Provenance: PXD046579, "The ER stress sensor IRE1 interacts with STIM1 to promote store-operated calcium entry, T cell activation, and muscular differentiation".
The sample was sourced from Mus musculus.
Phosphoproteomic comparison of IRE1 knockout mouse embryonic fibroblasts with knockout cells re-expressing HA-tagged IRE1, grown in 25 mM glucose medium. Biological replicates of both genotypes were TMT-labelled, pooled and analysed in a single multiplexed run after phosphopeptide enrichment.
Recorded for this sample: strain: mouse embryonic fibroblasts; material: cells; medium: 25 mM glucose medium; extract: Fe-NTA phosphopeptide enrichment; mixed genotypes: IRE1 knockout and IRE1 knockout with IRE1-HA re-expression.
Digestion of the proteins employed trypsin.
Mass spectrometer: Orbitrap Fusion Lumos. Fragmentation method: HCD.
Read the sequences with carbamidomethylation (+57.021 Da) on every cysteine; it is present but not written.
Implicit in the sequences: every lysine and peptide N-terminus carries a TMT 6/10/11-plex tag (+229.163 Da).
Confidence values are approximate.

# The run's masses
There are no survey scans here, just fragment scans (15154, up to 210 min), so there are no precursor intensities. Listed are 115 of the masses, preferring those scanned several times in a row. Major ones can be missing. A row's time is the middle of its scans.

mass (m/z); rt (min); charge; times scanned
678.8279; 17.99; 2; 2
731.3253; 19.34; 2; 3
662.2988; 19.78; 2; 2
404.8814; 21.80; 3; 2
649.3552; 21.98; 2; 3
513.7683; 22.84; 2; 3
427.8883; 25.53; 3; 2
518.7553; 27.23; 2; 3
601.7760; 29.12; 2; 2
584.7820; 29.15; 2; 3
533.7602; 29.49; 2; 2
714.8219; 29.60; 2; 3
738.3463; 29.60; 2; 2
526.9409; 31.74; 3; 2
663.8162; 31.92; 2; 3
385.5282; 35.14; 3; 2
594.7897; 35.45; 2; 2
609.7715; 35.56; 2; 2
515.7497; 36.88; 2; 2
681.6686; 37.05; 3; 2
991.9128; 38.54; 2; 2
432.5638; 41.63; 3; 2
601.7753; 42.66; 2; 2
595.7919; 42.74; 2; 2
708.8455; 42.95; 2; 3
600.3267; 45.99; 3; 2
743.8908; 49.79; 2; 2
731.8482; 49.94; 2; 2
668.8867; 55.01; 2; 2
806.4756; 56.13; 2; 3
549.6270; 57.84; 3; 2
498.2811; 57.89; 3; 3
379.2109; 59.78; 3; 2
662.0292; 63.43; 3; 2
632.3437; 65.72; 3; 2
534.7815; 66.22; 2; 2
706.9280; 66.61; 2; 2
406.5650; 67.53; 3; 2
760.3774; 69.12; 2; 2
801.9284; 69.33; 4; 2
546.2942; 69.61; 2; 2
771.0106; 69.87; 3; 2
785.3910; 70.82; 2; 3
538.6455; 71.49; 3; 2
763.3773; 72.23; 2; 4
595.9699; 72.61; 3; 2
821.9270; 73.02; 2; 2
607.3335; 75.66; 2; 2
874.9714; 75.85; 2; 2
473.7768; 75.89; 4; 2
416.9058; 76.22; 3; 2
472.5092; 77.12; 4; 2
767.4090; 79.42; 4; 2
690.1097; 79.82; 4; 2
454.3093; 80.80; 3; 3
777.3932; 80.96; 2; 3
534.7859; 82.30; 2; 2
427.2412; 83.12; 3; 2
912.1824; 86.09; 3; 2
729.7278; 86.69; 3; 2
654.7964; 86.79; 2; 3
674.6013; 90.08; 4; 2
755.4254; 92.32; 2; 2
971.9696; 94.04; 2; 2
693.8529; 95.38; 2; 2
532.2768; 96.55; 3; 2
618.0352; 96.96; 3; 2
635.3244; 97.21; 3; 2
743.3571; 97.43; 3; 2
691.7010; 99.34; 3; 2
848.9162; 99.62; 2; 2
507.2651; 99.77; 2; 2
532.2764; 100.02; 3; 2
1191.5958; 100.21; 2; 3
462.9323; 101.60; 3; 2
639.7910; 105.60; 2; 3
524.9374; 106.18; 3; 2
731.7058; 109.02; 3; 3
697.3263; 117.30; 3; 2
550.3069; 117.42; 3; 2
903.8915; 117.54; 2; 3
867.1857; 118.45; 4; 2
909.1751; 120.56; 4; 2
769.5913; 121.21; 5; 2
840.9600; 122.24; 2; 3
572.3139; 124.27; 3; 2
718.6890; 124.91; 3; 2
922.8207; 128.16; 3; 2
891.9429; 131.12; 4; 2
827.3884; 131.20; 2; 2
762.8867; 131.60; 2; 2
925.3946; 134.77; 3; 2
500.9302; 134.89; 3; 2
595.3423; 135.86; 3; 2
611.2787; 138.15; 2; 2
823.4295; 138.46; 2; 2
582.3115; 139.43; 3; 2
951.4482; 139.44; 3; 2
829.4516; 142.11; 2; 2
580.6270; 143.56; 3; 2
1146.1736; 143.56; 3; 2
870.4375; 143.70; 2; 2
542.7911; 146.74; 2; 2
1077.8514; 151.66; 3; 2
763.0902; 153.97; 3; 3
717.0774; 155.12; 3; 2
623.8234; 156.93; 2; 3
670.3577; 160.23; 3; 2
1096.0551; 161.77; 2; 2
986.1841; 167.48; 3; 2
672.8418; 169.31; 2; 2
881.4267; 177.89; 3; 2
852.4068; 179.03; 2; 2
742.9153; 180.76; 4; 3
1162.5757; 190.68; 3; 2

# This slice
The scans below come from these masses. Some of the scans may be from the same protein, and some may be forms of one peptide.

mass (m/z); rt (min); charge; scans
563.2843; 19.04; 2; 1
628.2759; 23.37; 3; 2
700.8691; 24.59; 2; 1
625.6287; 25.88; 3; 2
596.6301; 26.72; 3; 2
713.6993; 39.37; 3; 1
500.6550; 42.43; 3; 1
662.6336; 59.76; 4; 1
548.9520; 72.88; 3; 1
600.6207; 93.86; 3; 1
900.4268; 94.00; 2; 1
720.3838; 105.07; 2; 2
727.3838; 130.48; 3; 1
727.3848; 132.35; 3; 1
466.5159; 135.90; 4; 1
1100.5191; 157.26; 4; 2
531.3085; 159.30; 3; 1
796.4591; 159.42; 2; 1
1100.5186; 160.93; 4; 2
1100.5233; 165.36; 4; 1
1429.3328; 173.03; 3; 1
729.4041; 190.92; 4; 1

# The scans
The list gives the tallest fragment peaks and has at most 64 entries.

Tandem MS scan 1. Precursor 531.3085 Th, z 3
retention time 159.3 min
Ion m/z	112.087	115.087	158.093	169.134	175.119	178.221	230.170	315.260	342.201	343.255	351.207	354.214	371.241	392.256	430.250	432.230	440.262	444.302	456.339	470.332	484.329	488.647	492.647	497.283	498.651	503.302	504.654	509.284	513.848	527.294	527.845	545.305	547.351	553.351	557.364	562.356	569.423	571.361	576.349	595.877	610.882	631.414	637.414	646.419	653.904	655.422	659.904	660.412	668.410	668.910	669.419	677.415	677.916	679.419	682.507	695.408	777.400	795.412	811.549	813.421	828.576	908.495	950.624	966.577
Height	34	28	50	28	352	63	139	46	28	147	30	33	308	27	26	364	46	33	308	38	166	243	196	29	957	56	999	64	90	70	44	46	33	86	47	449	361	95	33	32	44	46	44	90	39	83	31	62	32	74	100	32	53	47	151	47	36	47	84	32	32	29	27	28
Peaks accounted for: y1 +R at 175.119 | y3 +PV at 371.241 | b1 +L at 343.255 | b2 +L at 456.339 | b3 +L at 569.423 | b4 +L at 682.507 | b5 +E at 811.549 | b6++ +R at 484.329 | b7++ +S at 527.845 | y1-NH3 at 158.093 | y3-NH3 at 354.214 | y4-H3PO4 at 440.262 | y5-H3PO4 at 527.294 | y6-H3PO4++ at 342.201 | y10-H3PO4++ at 576.349 | b6-NH3 at 950.624 | b8-H3PO4++ at 562.356 | b9-H3PO4++ at 610.882 | b10-H3PO4++ at 660.412 | a1 at 315.260 | p-H3PO4+++ at 498.651 | R-NH3 immonium at 112.087 | intact tag at 230.170
Peptide: LLLLERSS(ph)PVR
Match confidence: 0.98
Source protein: RNA-binding protein 15 (Rbm15, Q0VBL3)

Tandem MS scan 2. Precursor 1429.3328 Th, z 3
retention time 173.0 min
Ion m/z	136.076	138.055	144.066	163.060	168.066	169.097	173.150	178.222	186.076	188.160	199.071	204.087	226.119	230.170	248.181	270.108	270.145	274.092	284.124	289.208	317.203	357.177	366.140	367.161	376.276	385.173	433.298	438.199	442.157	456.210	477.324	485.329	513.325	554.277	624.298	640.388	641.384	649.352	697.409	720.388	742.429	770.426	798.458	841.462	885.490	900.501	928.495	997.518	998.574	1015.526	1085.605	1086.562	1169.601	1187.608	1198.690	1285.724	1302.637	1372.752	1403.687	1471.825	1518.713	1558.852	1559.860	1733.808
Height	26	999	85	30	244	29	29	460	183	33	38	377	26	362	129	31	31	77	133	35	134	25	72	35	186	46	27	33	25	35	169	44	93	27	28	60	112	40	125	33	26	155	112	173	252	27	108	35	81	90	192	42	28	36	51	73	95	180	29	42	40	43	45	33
Peaks accounted for: y1 +K at 376.276 | y2 +T at 477.324 | y3 +Y at 640.388 | y4 +G at 697.409 | y5 +T at 798.458 | y6 +S at 885.490 | y7 +L at 998.574 | y8 +S at 1085.605 | y9 +L at 1198.690 | y10 +S at 1285.724 | y11 +S at 1372.752 | y12 +V at 1471.825 | y13 +S at 1558.852 | b1 +S at 317.203 | b3 +PV at 513.325 | b4 +Q at 641.384 | b5 +E at 770.426 | b6 +A at 841.462 | b7 +S at 928.495 | b8 +S at 1015.526 | b9 +A at 1086.562 | b10 +T at 1187.608 | b11 +D at 1302.637 | b12 +T at 1403.687 | b13 +D at 1518.713 | b15 +TN at 1733.808 | b8-H2O at 997.518 | b10-H2O at 1169.601 | a1 at 289.208 | a3 at 485.329 | a5 at 742.429 | a7 at 900.501 | internal PA at 169.097 | internal DPA at 284.124 | internal VQE at 357.177 | internal PADT at 385.173 | internal PADTA at 456.210 | Y immonium at 136.076 | intact tag at 230.170 | y13 isotope at 1559.860
Peptide: SPVQEASSATDTDTNS(ph)QEDPADTASVSSLSLSTGYTK
Match confidence: 0.60
Lower-ranked matches: SPVQEASSATDTDTNSQEDPADT(ph)ASVSSLSLSTGYTK (0.25); SPVQEASSATDTDT(ph)NSQEDPADTASVSSLSLSTGYTK (0.05); SPVQEASSATDTDTNSQEDPADTAS(ph)VSSLSLSTGYTK (0.05)
Source protein: Protein FAM91A1 (Fam91a1, Q3UVG3)

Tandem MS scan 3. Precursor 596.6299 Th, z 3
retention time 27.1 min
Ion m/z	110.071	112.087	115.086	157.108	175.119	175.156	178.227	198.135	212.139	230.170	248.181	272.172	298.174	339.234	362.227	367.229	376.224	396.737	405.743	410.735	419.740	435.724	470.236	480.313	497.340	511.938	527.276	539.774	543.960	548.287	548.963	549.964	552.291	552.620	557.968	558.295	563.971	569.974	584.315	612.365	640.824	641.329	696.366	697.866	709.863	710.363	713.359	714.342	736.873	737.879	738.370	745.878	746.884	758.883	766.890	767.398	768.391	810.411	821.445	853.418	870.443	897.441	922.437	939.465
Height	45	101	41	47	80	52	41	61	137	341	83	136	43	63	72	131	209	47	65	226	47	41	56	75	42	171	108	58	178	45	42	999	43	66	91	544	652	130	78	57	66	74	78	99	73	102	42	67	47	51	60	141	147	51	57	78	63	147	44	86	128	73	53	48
Peaks accounted for: y1 +R at 175.119 | y2 +P at 272.172 | y7 at 870.443 | y7++ at 435.724 | b1 +H at 367.229 | b2 +L at 480.313 | b3++ +D at 298.174 | b4++ +R at 376.224 | y1-H2O at 157.108 | y7-NH3 at 853.418 | y8-H3PO4 at 939.465 | y8-H3PO4++ at 470.236 | y9-H3PO4++ at 548.287 | b5-H3PO4++ at 410.735 | a1 at 339.234 | p-H3PO4+++ at 563.971 | H immonium at 110.071 | R-NH3 immonium at 112.087 | intact tag at 230.170
Peptide: HLDRS(ph)PESERPR
Match confidence: 0.99
Source protein: RNA-binding protein 15 (Rbm15, Q0VBL3)

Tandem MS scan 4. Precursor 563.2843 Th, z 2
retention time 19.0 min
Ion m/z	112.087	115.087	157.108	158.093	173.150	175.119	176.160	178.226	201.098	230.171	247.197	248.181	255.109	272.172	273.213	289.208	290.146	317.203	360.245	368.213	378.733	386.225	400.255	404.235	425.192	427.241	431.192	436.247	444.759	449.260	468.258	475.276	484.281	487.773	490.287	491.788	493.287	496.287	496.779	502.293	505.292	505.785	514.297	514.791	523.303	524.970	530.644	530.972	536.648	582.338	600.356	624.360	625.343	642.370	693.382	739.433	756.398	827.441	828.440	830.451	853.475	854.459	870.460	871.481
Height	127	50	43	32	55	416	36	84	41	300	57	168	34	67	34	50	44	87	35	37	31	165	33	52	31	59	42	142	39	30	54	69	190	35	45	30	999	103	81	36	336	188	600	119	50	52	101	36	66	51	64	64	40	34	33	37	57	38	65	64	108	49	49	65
Peaks accounted for: y1 +R at 175.119 | y2 +D at 290.146 | y5 +PVR at 642.370 | b1 +S at 317.203 | y1-H2O at 157.108 | y1-NH3 at 158.093 | y5-H2O at 624.360 | y5-NH3 at 625.343 | b2-H3PO4 at 386.225 | b4-H3PO4 at 582.338 | b6-H3PO4 at 853.475 | b6-H3PO4++ at 427.241 | a1 at 289.208 | p-H3PO4++ at 514.297 | internal PVRD at 468.258 | R-NH3 immonium at 112.087 | intact tag at 230.171
Peptide: SS(ph)PVRDR
Match confidence: 0.98
Source protein: RNA-binding protein 15 (Rbm15, Q0VBL3)

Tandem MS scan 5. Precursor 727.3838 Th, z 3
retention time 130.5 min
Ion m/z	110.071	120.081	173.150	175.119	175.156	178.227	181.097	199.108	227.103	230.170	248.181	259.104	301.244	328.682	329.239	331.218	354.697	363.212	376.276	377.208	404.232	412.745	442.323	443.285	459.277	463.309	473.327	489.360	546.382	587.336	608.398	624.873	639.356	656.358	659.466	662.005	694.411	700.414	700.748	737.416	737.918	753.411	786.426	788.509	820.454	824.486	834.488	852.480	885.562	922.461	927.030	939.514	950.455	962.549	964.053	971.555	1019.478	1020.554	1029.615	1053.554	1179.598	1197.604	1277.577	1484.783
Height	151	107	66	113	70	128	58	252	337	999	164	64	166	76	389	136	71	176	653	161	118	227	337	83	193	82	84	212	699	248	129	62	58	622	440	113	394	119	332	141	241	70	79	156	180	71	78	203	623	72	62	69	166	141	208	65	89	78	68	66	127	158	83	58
Peaks accounted for: y1 +K at 376.276 | y2 +I at 489.360 | y3 +G at 546.382 | y4 +L at 659.466 | y5 +E at 788.509 | y6 +P at 885.562 | y6++ at 443.285 | y8 +GS at 1029.615 | b1 +T at 331.218 | b2 +Q at 459.277 | b3 +Q at 587.336 | b6 +S(ph)PV at 950.455 | b4-H3PO4 at 656.358 | b5-H3PO4 at 753.411 | b6-H3PO4 at 852.480 | b7-H3PO4 at 939.514 | b7-H2O at 1019.478 | b8-H3PO4 at 1053.554 | b10-H3PO4 at 1197.604 | b10-H2O at 1277.577 | a6 at 922.461 | internal PE-CO at 199.108 | internal PE at 227.103 | internal SNG at 259.104 | intact tag at 230.170
Peptide: TQQS(ph)PVSNGSPELGIK
Match confidence: 0.99
Source protein: ETS-related transcription factor Elf-2 (Elf2, Q9JHC9)

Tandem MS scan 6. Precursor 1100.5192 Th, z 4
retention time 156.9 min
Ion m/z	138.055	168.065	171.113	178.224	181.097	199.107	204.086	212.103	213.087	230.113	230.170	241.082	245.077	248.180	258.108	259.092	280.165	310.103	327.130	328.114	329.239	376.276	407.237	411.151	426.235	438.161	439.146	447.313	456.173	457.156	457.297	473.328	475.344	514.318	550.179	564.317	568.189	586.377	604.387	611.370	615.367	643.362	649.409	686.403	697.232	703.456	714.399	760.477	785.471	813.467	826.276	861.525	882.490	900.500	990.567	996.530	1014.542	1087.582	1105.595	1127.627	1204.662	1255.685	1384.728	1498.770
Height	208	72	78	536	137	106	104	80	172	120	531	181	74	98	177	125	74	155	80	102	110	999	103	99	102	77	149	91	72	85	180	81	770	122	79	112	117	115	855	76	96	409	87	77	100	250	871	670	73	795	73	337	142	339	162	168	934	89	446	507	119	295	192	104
Peaks accounted for: y1 +K at 376.276 | y2 +V at 475.344 | y3 +E at 604.387 | y4 +V at 703.456 | y5 +G at 760.477 | y6 +T at 861.525 | y7 +E at 990.567 | y8 +D at 1105.595 | y9 +V at 1204.662 | b1 +V at 329.239 | b2 +Q at 457.297 | b3 +G at 514.318 | b4 +E at 643.362 | b5 +A at 714.399 | b6 +V at 813.467 | b7 +S at 900.500 | b8 +N at 1014.542 | b9 +I at 1127.627 | b10 +Q at 1255.685 | b11 +E at 1384.728 | b12 +N at 1498.770 | y3-H2O at 586.377 | y8-H2O at 1087.582 | b7-H2O at 882.490 | b8-H2O at 996.530 | a4 at 615.367 | a5 at 686.403 | a6 at 785.471 | internal AV at 171.113 | internal PT-H2O at 181.097 | internal PT at 199.107 | internal TQ-H2O at 212.103 | internal TQ at 230.113 | internal EE-H2O at 241.082 | internal DE at 245.077 | internal QE at 258.108 | internal EE at 259.092 | internal PTVQ at 426.235 | intact tag at 230.170
Peptide: VQGEAVSNIQENTQT(ph)PTVQEESEEEEVDETGVEVK
Match confidence: 0.50
Lower-ranked matches: VQGEAVSNIQENTQTPTVQEES(ph)EEEEVDETGVEVK (0.20); VQGEAVSNIQENT(ph)QTPTVQEESEEEEVDETGVEVK (0.15); VQGEAVSNIQENTQTPT(ph)VQEESEEEEVDETGVEVK (0.10)
Source protein: Nascent polypeptide-associated complex subunit alpha (Naca, Q60817)

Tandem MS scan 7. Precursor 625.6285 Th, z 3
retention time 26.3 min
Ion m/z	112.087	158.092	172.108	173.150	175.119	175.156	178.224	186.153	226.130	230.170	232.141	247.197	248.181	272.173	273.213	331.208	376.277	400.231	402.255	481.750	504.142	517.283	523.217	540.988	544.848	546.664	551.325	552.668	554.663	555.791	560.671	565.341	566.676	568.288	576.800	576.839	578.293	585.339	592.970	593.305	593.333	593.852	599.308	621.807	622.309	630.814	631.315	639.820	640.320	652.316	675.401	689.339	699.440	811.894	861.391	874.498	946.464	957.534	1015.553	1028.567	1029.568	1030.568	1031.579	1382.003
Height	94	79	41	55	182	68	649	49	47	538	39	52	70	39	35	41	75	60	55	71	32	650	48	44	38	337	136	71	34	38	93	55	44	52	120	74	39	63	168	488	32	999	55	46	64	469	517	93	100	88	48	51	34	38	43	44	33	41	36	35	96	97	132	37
Peaks accounted for: y1 +R at 175.119 | y2 +G at 232.141 | y3 +V at 331.208 | b2 +TA at 402.255 | b3 +D at 517.283 | b11++ at 689.339 | y1-NH3 at 158.092 | y4-H3PO4 at 400.231 | y6-H3PO4 at 652.316 | y9-H3PO4++ at 481.750 | y12-H3PO4++ at 630.814 | p-H3PO4+++ at 592.970 | R-NH3 immonium at 112.087 | intact tag at 230.170 | y12-H3PO4++ isotope at 631.315
Peptide: TADPSNPGRHDS(ph)VGR
Match confidence: 0.99
Source protein: Spermatogenesis-associated serine-rich protein 2 (Spats2, Q8K1N4)

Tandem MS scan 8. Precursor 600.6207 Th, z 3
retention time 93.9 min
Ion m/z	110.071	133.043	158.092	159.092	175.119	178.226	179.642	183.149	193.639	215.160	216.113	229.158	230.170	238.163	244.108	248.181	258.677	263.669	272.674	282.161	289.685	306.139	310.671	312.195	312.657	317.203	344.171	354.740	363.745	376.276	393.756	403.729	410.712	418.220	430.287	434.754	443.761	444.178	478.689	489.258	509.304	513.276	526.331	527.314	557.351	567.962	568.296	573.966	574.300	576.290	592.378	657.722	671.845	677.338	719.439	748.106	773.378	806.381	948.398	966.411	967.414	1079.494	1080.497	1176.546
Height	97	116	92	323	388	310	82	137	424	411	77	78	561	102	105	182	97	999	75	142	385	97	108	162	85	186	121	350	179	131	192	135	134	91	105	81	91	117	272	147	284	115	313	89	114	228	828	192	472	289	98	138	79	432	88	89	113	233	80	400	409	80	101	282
Peaks accounted for: y1 +R at 175.119 | y3 +GW at 418.220 | y4 +A at 489.258 | y5 +S at 576.290 | y6 +T at 677.338 | y7 +E at 806.381 | y8 +C at 966.411 | y9 +L at 1079.494 | y10 +P at 1176.546 | b1++ +R at 193.639 | b2++ +A at 229.158 | b3++ +S(ph) at 312.657 | y1-NH3 at 158.092 | y2-NH3 at 344.171 | y8-H2O at 948.398 | b3-H3PO4 at 526.331 | b3-H3PO4++ at 263.669 | b4-H3PO4++ at 312.195 | b7-H3PO4++ at 513.276 | p-H3PO4+++ at 567.962 | C(cam) immonium at 133.043 | W immonium at 159.092 | intact tag at 230.170 | y8 isotope at 967.414 | y9 isotope at 1080.497
Peptide: RAS(ph)PLCETSAGWR
Match confidence: 0.99
Source protein: RNA-binding protein 15 (Rbm15, Q0VBL3)

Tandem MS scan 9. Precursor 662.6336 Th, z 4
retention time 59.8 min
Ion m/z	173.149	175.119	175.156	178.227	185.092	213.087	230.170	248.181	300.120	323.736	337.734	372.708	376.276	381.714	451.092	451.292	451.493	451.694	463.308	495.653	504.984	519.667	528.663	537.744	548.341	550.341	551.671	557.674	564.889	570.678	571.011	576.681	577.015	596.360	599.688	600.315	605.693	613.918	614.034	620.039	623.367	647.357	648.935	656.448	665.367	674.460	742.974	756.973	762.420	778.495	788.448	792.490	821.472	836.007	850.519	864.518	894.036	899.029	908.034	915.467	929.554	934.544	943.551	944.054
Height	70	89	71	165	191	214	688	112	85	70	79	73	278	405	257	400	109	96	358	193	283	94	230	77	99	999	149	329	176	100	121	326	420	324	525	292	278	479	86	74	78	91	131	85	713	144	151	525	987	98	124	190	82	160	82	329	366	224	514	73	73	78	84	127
Peaks accounted for: y1 +K at 376.276 | y2 +S at 463.308 | y3 +S at 550.341 | y4 +D at 665.367 | y5 +P at 762.420 | y5++ at 381.714 | b2 +SK at 674.460 | b2++ at 337.734 | b4++ +PK at 564.889 | b6++ +PA at 648.935 | b8++ +SE at 756.973 | b8+++ at 504.984 | b9++ +A at 792.490 | b9+++ at 528.663 | b10++ +S at 836.007 | b10+++ at 557.674 | b11++ +G at 864.518 | b11+++ at 576.681 | b12++ +S at 908.034 | b12+++ at 605.693 | b13++ +A at 943.551 | y4-H2O at 647.357 | y5-H2O++ at 372.708 | b2-H2O at 656.448 | b12-H2O++ at 899.029 | b13-H2O++ at 934.544 | internal PD-CO at 185.092 | internal PD at 213.087 | internal PDS at 300.120 | intact tag at 230.170 | b11+++ isotope at 577.015 | b13++ isotope at 944.054
Peptide: SKPKPASEASGSAPDSSK
Match confidence: 0.99
Source protein: Spermatogenesis-associated serine-rich protein 2 (Spats2, Q8K1N4)

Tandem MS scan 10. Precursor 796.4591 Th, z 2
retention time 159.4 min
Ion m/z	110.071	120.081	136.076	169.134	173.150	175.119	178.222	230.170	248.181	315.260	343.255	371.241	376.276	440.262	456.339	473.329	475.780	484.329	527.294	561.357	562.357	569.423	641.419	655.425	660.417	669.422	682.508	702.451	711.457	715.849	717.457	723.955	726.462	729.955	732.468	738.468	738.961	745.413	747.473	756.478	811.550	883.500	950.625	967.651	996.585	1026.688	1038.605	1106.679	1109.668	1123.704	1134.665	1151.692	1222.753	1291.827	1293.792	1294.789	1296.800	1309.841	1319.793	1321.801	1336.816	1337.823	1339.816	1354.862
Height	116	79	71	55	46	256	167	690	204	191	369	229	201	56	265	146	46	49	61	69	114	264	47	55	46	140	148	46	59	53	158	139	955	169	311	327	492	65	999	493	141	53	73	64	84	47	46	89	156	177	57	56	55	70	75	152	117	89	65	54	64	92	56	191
Same neutral mass as scan 1, at another charge and at about the same time. Shared peaks include that scan's b1, b2, b3, b4, b5, b6++, y1 and y3.
Peaks accounted for: y1 +R at 175.119 | y3 +PV at 371.241 | b1 +L at 343.255 | b2 +L at 456.339 | b3 +L at 569.423 | b4 +L at 682.508 | b5 +E at 811.550 | b6 +R at 967.651 | b6++ at 484.329 | y4-H3PO4 at 440.262 | y5-H3PO4 at 527.294 | y9-H3PO4 at 1038.605 | y10-H3PO4 at 1151.692 | b6-NH3 at 950.625 | b8-H3PO4 at 1123.704 | b8-H3PO4++ at 562.357 | b10-H3PO4++ at 660.417 | a1 at 315.260 | p-H3PO4++ at 747.473 | intact tag at 230.170
Peptide: LLLLERSS(ph)PVR
Match confidence: 0.95
Source protein: RNA-binding protein 15 (Rbm15, Q0VBL3)

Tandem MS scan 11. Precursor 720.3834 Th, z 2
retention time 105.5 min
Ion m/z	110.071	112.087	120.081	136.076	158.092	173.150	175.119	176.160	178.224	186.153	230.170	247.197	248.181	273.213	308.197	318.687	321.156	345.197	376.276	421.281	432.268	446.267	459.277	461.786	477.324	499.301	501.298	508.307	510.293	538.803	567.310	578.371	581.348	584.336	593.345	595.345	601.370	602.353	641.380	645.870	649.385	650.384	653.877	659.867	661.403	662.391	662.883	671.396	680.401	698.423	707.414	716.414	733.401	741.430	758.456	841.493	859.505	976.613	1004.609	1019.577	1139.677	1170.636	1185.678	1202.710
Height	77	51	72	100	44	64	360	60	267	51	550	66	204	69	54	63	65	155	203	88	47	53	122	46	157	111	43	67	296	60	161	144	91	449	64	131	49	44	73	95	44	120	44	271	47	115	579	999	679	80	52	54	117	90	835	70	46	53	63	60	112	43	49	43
Peaks accounted for: y1 +R at 175.119 | y5 at 661.403 | y6 +P at 758.456 | b1 +D at 345.197 | b2 +R at 501.298 | y1-NH3 at 158.092 | y2-NH3 at 321.156 | y6-NH3 at 741.430 | y7-H3PO4 at 841.493 | y8-H3PO4++ at 499.301 | b3-H3PO4 at 584.336 | b6-H3PO4++ at 446.267 | b7-H3PO4 at 1004.609 | p-H3PO4++ at 671.396 | internal PPL at 308.197 | internal PPLL at 421.281 | R-NH3 immonium at 112.087 | Y immonium at 136.076 | intact tag at 230.170
Peptide: DRT(ph)PPLLYR
Match confidence: 0.98
Source protein: RNA-binding protein 15 (Rbm15, Q0VBL3)

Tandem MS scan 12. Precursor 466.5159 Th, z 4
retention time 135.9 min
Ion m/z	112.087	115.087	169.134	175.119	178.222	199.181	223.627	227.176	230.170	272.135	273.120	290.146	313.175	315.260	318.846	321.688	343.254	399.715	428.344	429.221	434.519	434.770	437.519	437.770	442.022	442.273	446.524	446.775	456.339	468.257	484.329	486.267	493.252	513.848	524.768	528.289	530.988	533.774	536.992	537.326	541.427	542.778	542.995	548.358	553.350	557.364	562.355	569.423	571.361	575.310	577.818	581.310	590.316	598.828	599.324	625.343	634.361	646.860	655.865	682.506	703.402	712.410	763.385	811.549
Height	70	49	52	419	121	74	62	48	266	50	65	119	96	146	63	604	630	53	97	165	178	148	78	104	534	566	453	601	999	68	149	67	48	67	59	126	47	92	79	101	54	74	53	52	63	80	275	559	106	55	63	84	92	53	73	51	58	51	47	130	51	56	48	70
Compared with scan 1, this peptide measures about 271.13 Da heavier. Recurring here: that scan's b1, b2, b3, b4, b5, b6++ and y1.
Peaks accounted for: y1 +R at 175.119 | y2 +D at 290.146 | y3++ +R at 223.627 | y5++ +PV at 321.688 | b1 +L at 343.254 | b2 +L at 456.339 | b3 +L at 569.423 | b4 +L at 682.506 | b5 +E at 811.549 | b6++ +R at 484.329 | y2-H2O at 272.135 | y2-NH3 at 273.120 | y3-NH3 at 429.221 | y4-NH3 at 528.289 | y5-NH3 at 625.343 | y5-NH3++ at 313.175 | y7-H3PO4++ at 399.715 | y10-H3PO4++ at 598.828 | b8-H3PO4++ at 562.355 | a1 at 315.260 | a2 at 428.344 | a3 at 541.427 | p-H3PO4++++ at 442.022 | internal LL-CO at 199.181 | internal LL at 227.176 | internal PVRD at 468.257 | internal LERS at 486.267 | R-NH3 immonium at 112.087 | intact tag at 230.170 | p-H3PO4++++ isotope at 442.273
Peptide: LLLLERSS(ph)PVRDR
Match confidence: 0.85
Lower-ranked matches: LLLLERS(ph)SPVRDR (0.15)
Source protein: RNA-binding protein 15 (Rbm15, Q0VBL3)

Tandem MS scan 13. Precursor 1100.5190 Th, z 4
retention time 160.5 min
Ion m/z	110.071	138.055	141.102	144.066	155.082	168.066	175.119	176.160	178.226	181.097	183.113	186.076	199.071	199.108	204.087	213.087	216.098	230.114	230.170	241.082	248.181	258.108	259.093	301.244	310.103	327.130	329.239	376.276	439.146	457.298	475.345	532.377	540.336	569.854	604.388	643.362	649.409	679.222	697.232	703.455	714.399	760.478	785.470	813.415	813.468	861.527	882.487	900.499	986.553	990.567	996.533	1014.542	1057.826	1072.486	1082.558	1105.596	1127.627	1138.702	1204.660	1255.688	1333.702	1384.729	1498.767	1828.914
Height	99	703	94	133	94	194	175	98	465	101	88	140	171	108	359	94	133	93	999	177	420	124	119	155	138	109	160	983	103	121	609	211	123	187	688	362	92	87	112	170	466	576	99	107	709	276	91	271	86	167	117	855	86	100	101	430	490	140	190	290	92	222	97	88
Peaks accounted for: y1 +K at 376.276 | y2 +V at 475.345 | y3 +E at 604.388 | y4 +V at 703.455 | y5 +G at 760.478 | y6 +T at 861.527 | y7 +E at 990.567 | y8 +D at 1105.596 | y9 +V at 1204.660 | y10 +E at 1333.702 | b1 +V at 329.239 | b2 +Q at 457.298 | b4 +GE at 643.362 | b5 +A at 714.399 | b6 +V at 813.468 | b7 +S at 900.499 | b8 +N at 1014.542 | b9 +I at 1127.627 | b10 +Q at 1255.688 | b11 +E at 1384.729 | b12 +N at 1498.767 | b7-H2O at 882.487 | b8-H2O at 996.533 | a1 at 301.244 | a6 at 785.470 | a8 at 986.553 | internal PT-H2O at 181.097 | internal PT at 199.108 | internal NT at 216.098 | internal TQ at 230.114 | internal EE-H2O at 241.082 | internal QE at 258.108 | internal EE at 259.093 | intact tag at 230.170
Peptide: VQGEAVSNIQENTQT(ph)PTVQEESEEEEVDETGVEVK
Match confidence: 0.35
Lower-ranked matches: VQGEAVSNIQENTQTPTVQEES(ph)EEEEVDETGVEVK (0.30); VQGEAVSNIQENTQTPT(ph)VQEESEEEEVDETGVEVK (0.20); VQGEAVSNIQENT(ph)QTPTVQEESEEEEVDETGVEVK (0.10)
Source protein: Nascent polypeptide-associated complex subunit alpha (Naca, Q60817)

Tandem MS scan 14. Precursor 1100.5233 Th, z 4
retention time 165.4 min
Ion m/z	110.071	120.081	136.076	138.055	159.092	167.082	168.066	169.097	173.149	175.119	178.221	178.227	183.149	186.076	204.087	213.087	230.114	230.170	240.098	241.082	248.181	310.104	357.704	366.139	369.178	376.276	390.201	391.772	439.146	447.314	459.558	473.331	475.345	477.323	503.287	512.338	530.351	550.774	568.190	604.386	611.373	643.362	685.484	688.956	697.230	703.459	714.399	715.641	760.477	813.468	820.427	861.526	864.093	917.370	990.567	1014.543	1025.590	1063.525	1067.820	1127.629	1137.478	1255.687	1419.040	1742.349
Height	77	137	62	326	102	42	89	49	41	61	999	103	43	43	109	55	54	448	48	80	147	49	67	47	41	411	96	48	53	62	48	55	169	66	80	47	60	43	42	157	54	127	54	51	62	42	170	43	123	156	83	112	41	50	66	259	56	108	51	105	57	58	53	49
Peaks accounted for: y1 +K at 376.276 | y2 +V at 475.345 | y3 +E at 604.386 | y4 +V at 703.459 | y5 +G at 760.477 | y6 +T at 861.526 | y7 +E at 990.567 | b4 at 643.362 | b5 +A at 714.399 | b6 +V at 813.468 | b8 +SN at 1014.543 | b9 +I at 1127.629 | b10 +Q at 1255.687 | intact tag at 230.170
Peptide: VQGEAVSNIQENTQT(ph)PTVQEESEEEEVDETGVEVK
Match confidence: 0.45
Lower-ranked matches: VQGEAVSNIQENTQTPTVQEES(ph)EEEEVDETGVEVK (0.20); VQGEAVSNIQENT(ph)QTPTVQEESEEEEVDETGVEVK (0.15); VQGEAVSNIQENTQTPT(ph)VQEESEEEEVDETGVEVK (0.10)
Source protein: Nascent polypeptide-associated complex subunit alpha (Naca, Q60817)

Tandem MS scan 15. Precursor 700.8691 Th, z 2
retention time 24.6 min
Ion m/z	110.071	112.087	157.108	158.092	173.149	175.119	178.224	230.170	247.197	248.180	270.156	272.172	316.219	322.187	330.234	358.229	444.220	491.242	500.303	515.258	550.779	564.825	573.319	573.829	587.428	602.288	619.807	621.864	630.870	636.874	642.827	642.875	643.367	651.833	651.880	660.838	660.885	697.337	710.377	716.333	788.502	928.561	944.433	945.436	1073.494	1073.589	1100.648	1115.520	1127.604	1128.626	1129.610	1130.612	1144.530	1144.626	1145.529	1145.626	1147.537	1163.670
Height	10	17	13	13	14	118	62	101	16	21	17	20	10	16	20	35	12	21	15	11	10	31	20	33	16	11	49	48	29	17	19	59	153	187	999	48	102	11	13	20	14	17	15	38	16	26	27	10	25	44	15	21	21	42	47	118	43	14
Peaks accounted for: y1 +R at 175.119 | b1 +K at 587.428 | b3 +NS at 788.502 | y1-H2O at 157.108 | y1-NH3 at 158.092 | y4-H3PO4 at 444.220 | y5-H3PO4 at 515.258 | y6-H3PO4 at 602.288 | y7-H3PO4 at 716.333 | b5-H3PO4 at 928.561 | b6-H3PO4++ at 500.303 | b7-H3PO4 at 1128.626 | b7-H3PO4++ at 564.825 | p-H3PO4++ at 651.880 | R-NH3 immonium at 112.087 | intact tag at 230.170
Peptide: KNSAS(ph)AER
Match confidence: 0.99
Source protein: RNA-binding protein 15 (Rbm15, Q0VBL3)

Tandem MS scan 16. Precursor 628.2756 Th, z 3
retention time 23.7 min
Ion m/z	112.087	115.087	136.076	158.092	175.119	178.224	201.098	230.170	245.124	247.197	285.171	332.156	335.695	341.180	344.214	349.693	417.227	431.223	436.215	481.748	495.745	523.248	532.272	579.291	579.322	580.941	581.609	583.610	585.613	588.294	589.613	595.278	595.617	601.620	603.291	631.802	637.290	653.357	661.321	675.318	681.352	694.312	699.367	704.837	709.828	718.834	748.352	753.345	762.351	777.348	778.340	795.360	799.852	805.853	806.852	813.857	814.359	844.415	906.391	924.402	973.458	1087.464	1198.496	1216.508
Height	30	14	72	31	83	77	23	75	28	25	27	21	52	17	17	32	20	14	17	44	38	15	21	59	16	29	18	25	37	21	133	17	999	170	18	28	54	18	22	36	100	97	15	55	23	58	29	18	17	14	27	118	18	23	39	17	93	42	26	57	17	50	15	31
Peaks accounted for: y1 +R at 175.119 | y4 +SSS at 436.215 | y5 +S at 523.248 | y7 +GG at 637.290 | y8 +G at 694.312 | y9 +T at 795.360 | y10 +E at 924.402 | y11 +Y at 1087.464 | y12 +E at 1216.508 | b2 +GG at 344.214 | y1-NH3 at 158.092 | y2-NH3 at 245.124 | y3-NH3 at 332.156 | y9-H2O at 777.348 | y10-H2O at 906.391 | y12-H2O at 1198.496 | b4-H3PO4++ at 285.171 | b5-H2O at 778.340 | b5-H3PO4++ at 349.693 | b6-H3PO4++ at 431.223 | b7-H3PO4++ at 495.745 | b10-H3PO4++ at 603.291 | b11-H3PO4++ at 631.802 | b12-H3PO4++ at 675.318 | b13-H3PO4++ at 718.834 | b14-H3PO4++ at 762.351 | p-H3PO4+++ at 595.617 | R-NH3 immonium at 112.087 | Y immonium at 136.076 | intact tag at 230.170
Peptide: GGS(ph)REYETGGGSSSSR
Match confidence: 0.99
Source protein: RNA-binding protein 15 (Rbm15, Q0VBL3)

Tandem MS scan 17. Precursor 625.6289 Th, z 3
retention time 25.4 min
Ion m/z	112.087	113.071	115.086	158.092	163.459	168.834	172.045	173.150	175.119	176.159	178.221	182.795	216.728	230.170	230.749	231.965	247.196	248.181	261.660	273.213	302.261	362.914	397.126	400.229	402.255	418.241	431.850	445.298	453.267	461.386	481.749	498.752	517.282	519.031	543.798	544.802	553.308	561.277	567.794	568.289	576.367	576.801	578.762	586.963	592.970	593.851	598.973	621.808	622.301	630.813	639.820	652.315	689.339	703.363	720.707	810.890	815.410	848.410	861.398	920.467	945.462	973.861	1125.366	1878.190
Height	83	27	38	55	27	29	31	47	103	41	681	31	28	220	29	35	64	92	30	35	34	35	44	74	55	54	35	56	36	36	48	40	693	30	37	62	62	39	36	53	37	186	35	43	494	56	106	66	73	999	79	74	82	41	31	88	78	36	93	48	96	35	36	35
The same precursor as scan 7. Shared peaks include scan 7's b2, b3, b11++ and y1.
Peaks accounted for: y1 +R at 175.119 | b2 +TA at 402.255 | b3 +D at 517.282 | b6 +PSN at 815.410 | b11++ at 689.339 | y1-NH3 at 158.092 | y4-H3PO4 at 400.229 | y6-H3PO4 at 652.315 | y9-H3PO4++ at 481.749 | y12-H3PO4++ at 630.813 | p-H3PO4+++ at 592.970 | R-NH3 immonium at 112.087 | intact tag at 230.170
Peptide: TADPSNPGRHDS(ph)VGR
Match confidence: 0.90
Source protein: Spermatogenesis-associated serine-rich protein 2 (Spats2, Q8K1N4)

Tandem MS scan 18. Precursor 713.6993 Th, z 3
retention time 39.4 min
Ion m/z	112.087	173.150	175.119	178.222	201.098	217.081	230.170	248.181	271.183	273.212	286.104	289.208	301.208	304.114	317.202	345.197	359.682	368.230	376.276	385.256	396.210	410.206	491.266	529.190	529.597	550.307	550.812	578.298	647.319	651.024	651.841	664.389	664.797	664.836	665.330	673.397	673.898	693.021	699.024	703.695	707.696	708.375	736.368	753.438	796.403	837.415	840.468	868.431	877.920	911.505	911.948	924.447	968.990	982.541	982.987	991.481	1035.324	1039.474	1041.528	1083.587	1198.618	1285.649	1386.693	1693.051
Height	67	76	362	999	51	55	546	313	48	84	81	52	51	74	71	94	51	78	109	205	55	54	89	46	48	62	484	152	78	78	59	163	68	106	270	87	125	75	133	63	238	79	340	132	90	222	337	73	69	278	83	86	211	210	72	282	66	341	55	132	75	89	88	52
Peaks accounted for: y1 +R at 175.119 | y3 +PL at 385.256 | y4++ +R at 271.183 | y10++ at 550.812 | y12++ +SD at 651.841 | y17++ at 868.431 | y18++ +S at 911.948 | b1 +S at 317.202 | b3 +SS at 491.266 | b4 +S at 578.298 | b5 +S at 665.330 | b6 +A at 736.368 | b7 +T at 837.415 | b8 +S at 924.447 | b9 +D at 1039.474 | b16++ at 877.920 | b18++ +PL at 982.987 | y3-NH3 at 368.230 | y6-NH3 at 753.438 | y7-NH3 at 840.468 | y8-NH3 at 911.505 | y9-NH3 at 982.541 | y10-NH3 at 1083.587 | y11-NH3 at 1198.618 | y12-NH3 at 1285.649 | y13-NH3 at 1386.693 | b5-H2O at 647.319 | a1 at 289.208 | a4 at 550.307 | a6 at 708.375 | p-H2O+++ at 707.696 | internal DT at 217.081 | internal TSD-H2O at 286.104 | internal TSD at 304.114 | R-NH3 immonium at 112.087 | intact tag at 230.170
Peptide: SSSSSATSDTAASTQRPLR
Match confidence: 0.99
Source protein: RNA-binding protein 15 (Rbm15, Q0VBL3)

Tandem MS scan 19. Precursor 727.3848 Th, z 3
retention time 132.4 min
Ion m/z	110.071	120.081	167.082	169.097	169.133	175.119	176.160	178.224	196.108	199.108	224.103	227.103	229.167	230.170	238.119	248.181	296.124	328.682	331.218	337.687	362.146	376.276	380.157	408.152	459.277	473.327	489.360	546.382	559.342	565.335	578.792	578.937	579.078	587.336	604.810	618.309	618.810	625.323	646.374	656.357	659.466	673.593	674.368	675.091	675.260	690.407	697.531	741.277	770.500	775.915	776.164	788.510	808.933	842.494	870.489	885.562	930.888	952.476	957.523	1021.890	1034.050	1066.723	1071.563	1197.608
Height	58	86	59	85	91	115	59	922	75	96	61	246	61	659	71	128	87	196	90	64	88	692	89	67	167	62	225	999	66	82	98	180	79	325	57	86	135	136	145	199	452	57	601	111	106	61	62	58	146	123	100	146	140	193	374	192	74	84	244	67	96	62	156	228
The same precursor as scan 5, but 2 min later. A modification may sit on another residue here, which would move the fragments between the two sites. Recurring here: that scan's b2, b3, y1, y2, y3, y4, y5 and y6.
Peaks accounted for: y1 +K at 376.276 | y2 +I at 489.360 | y3 +G at 546.382 | y4 +L at 659.466 | y5 +E at 788.510 | y6 +P at 885.562 | b1 +T at 331.218 | b2 +Q at 459.277 | b3 +Q at 587.336 | b4 +S at 674.368 | b6 +PV at 870.489 | b7 +S at 957.523 | b8 +N at 1071.563 | y5-H2O at 770.500 | b4-H2O at 656.357 | b10-H3PO4 at 1197.608 | a3 at 559.342 | a4 at 646.374 | a6 at 842.494 | internal PE-CO at 199.108 | internal PE at 227.103 | intact tag at 230.170
Peptide: TQQSPVSNGS(ph)PELGIK
Match confidence: 0.99
Source protein: ETS-related transcription factor Elf-2 (Elf2, Q9JHC9)

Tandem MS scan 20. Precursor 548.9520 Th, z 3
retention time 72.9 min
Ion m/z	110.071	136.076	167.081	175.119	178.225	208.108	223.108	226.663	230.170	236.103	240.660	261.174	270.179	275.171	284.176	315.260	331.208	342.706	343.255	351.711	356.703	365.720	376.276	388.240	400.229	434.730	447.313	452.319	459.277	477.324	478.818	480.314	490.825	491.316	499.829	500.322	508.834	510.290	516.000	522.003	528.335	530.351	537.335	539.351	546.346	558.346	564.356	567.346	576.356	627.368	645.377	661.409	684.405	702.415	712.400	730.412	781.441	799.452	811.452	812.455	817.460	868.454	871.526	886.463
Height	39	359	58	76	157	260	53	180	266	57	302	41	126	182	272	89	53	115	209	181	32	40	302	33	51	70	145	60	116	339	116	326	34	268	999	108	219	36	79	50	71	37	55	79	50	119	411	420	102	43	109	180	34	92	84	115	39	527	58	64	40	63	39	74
Peaks accounted for: y1 +K at 376.276 | y2 +T at 477.324 | y3 +S at 564.356 | y4 +P at 661.409 | y4++ at 331.208 | b1 +L at 343.255 | b2 +H at 480.314 | b2++ at 240.660 | b3 +S at 567.346 | b3++ at 284.176 | b4 +Y at 730.412 | y3-H2O at 546.346 | y5-H3PO4++ at 365.720 | y6-H3PO4 at 817.460 | b3-H2O++ at 275.171 | b4-H2O at 712.400 | b4-H2O++ at 356.703 | b6-H3PO4 at 886.463 | a1 at 315.260 | a2 at 452.319 | a3 at 539.351 | a4 at 702.415 | H immonium at 110.071 | Y immonium at 136.076 | intact tag at 230.170
Peptide: LHSYSS(ph)PSTK
Match confidence: 0.85
Lower-ranked matches: LHSYS(ph)SPSTK (0.10)
Source protein: RNA-binding protein 15 (Rbm15, Q0VBL3)

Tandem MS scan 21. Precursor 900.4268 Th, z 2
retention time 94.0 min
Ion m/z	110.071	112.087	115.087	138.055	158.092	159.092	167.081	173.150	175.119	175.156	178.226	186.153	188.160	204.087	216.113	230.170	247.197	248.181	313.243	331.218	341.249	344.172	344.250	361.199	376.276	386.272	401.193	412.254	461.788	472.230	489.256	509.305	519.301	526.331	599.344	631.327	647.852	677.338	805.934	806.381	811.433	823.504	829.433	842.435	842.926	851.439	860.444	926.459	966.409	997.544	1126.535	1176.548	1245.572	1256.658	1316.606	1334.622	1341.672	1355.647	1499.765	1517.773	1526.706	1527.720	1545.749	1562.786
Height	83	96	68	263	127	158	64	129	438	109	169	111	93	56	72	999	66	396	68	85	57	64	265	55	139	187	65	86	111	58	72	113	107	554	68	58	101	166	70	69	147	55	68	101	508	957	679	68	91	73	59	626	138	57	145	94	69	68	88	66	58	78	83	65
Same neutral mass as scan 8, at another charge and at about the same time. Shared peaks include that scan's y1, y4, y6, y7, y8 and y10.
Peaks accounted for: y1 +R at 175.119 | y2 +W at 361.199 | y4 +AG at 489.256 | y6 +TS at 677.338 | y7 +E at 806.381 | y8 +C at 966.409 | y10 +PL at 1176.548 | b1 +R at 386.272 | y1-NH3 at 158.092 | y2-NH3 at 344.172 | y3-NH3 at 401.193 | y4-NH3 at 472.230 | y11-H3PO4 at 1245.572 | y12-H3PO4 at 1316.606 | b3-H3PO4 at 526.331 | b11-H3PO4 at 1341.672 | p-H3PO4++ at 851.439 | R-NH3 immonium at 112.087 | W immonium at 159.092 | intact tag at 230.170
Peptide: RAS(ph)PLCETSAGWR
Match confidence: 0.99
Source protein: RNA-binding protein 15 (Rbm15, Q0VBL3)

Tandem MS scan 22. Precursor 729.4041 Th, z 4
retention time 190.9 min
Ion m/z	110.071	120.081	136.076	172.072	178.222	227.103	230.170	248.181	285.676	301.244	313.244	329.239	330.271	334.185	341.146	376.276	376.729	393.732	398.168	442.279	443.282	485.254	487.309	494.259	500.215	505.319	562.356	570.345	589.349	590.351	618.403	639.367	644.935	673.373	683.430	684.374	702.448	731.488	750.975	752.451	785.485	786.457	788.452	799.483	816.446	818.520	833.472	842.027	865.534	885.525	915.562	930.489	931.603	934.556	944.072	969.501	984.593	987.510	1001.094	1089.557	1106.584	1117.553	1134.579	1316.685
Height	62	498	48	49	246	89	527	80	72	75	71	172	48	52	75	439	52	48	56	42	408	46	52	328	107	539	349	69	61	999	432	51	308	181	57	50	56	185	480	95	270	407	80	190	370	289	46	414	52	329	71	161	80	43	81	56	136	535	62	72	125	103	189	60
Peaks accounted for: y1 +K at 376.276 | y2 +E at 505.319 | y3 +L at 618.403 | y4 +L at 731.488 | y5 +S at 818.520 | y6 +L at 931.603 | y7++ +K at 644.935 | y8++ +D at 702.448 | y9++ +P at 750.975 | b1 +V at 329.239 | b2 +N at 443.282 | b3 +F at 590.351 | b5 +PE at 816.446 | b6 +N at 930.489 | b7 +G at 987.510 | b8 +F at 1134.579 | y2-H2O at 487.309 | y10-H3PO4++ at 785.485 | y11-H3PO4++ at 842.027 | y12-H3PO4++ at 915.562 | y13-H3PO4++ at 944.072 | y14-H3PO4++ at 1001.094 | b7-H2O at 969.501 | b8-NH3 at 1117.553 | b10-H3PO4 at 1316.685 | a1 at 301.244 | a3 at 562.356 | a5 at 788.452 | a8 at 1106.584 | internal NG at 172.072 | internal PE at 227.103 | internal PEN at 341.146 | internal PENG at 398.168 | internal PDK at 570.345 | internal PDKL at 683.430 | F immonium at 120.081 | intact tag at 230.170
Peptide: VNFPENGFLS(ph)PDKLSLLEK
Match confidence: 0.99
Source protein: DnaJ homolog subfamily A member 1 (Dnaja1, P63037)

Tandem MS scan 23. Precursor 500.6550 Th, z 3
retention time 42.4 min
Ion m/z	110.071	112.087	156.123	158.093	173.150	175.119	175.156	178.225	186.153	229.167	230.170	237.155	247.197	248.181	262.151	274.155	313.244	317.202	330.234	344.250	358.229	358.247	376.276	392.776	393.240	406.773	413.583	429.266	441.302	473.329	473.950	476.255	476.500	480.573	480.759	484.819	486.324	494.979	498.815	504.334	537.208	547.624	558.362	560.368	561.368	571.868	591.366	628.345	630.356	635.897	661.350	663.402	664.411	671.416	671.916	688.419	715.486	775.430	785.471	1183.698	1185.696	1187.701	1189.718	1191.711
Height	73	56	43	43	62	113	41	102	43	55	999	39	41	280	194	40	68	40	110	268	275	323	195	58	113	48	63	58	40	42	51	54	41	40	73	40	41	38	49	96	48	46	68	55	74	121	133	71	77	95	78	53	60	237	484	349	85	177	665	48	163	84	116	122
Peaks accounted for: y1 +K at 376.276 | y2 +Q at 504.334 | y3 +S at 591.366 | y4 +P at 688.419 | y5 +P at 785.471 | y5++ at 393.240 | y6++ +K at 571.868 | b1 +Q at 358.229 | b2 +K at 715.486 | b2++ at 358.247 | b3++ +P at 406.773 | b5++ +PS at 498.815 | y2-H2O at 486.324 | a1 at 330.234 | p-NH3+++ at 494.979 | intact tag at 230.170
Peptide: QKPPSQK
Match confidence: 0.99
Source protein: RNA-binding protein 15 (Rbm15, Q0VBL3)

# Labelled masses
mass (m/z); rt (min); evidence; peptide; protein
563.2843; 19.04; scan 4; SS(ph)PVRDR; Rbm15
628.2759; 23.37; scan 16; GGS(ph)REYETGGGSSSSR; Rbm15
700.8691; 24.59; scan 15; KNSAS(ph)AER; Rbm15
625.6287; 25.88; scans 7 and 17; TADPSNPGRHDS(ph)VGR; Spats2
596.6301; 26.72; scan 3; HLDRS(ph)PESERPR; Rbm15
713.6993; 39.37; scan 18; SSSSSATSDTAASTQRPLR; Rbm15
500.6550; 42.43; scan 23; QKPPSQK; Rbm15
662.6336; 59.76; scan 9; SKPKPASEASGSAPDSSK; Spats2
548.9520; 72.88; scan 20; LHSYSS(ph)PSTK (site uncertain); Rbm15
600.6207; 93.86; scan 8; RAS(ph)PLCETSAGWR; Rbm15
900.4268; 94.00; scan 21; RAS(ph)PLCETSAGWR; Rbm15
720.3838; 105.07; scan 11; DRT(ph)PPLLYR; Rbm15
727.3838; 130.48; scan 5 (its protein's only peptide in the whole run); TQQS(ph)PVSNGSPELGIK; Elf2 (rests on one peptide)
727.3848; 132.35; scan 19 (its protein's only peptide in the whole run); TQQSPVSNGS(ph)PELGIK; Elf2 (rests on one peptide)
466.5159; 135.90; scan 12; LLLLERSS(ph)PVRDR (site uncertain); Rbm15
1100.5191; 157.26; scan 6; VQGEAVSNIQENTQT(ph)PTVQEESEEEEVDETGVEVK (site uncertain); Naca
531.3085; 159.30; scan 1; LLLLERSS(ph)PVR; Rbm15
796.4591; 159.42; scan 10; LLLLERSS(ph)PVR; Rbm15
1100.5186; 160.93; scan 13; VQGEAVSNIQENTQT(ph)PTVQEESEEEEVDETGVEVK (site uncertain); Naca
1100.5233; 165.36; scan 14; VQGEAVSNIQENTQT(ph)PTVQEESEEEEVDETGVEVK (site uncertain); Naca
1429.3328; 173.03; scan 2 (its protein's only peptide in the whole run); SPVQEASSATDTDTNS(ph)QEDPADTASVSSLSLSTGYTK (site uncertain); Fam91a1 (rests on one peptide)
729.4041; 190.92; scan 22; VNFPENGFLS(ph)PDKLSLLEK; Dnaja1

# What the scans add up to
- Scans 1, 3, 4, 8, 10, 11, 12, 15, 16, 18, 20, 21 and 23: 11 peptides of RNA-binding protein 15 (Rbm15, Q0VBL3). These scans cover residues 18-30, 106-131, 565-573, 651-662, 694-706, 721-728, 764-770 and 872-890 of its 962 residues.
- Scans 7, 9 and 17: 2 peptides of Spermatogenesis-associated serine-rich protein 2 (Spats2, Q8K1N4). These scans cover residues 94-111 and 461-475 of its 545 residues.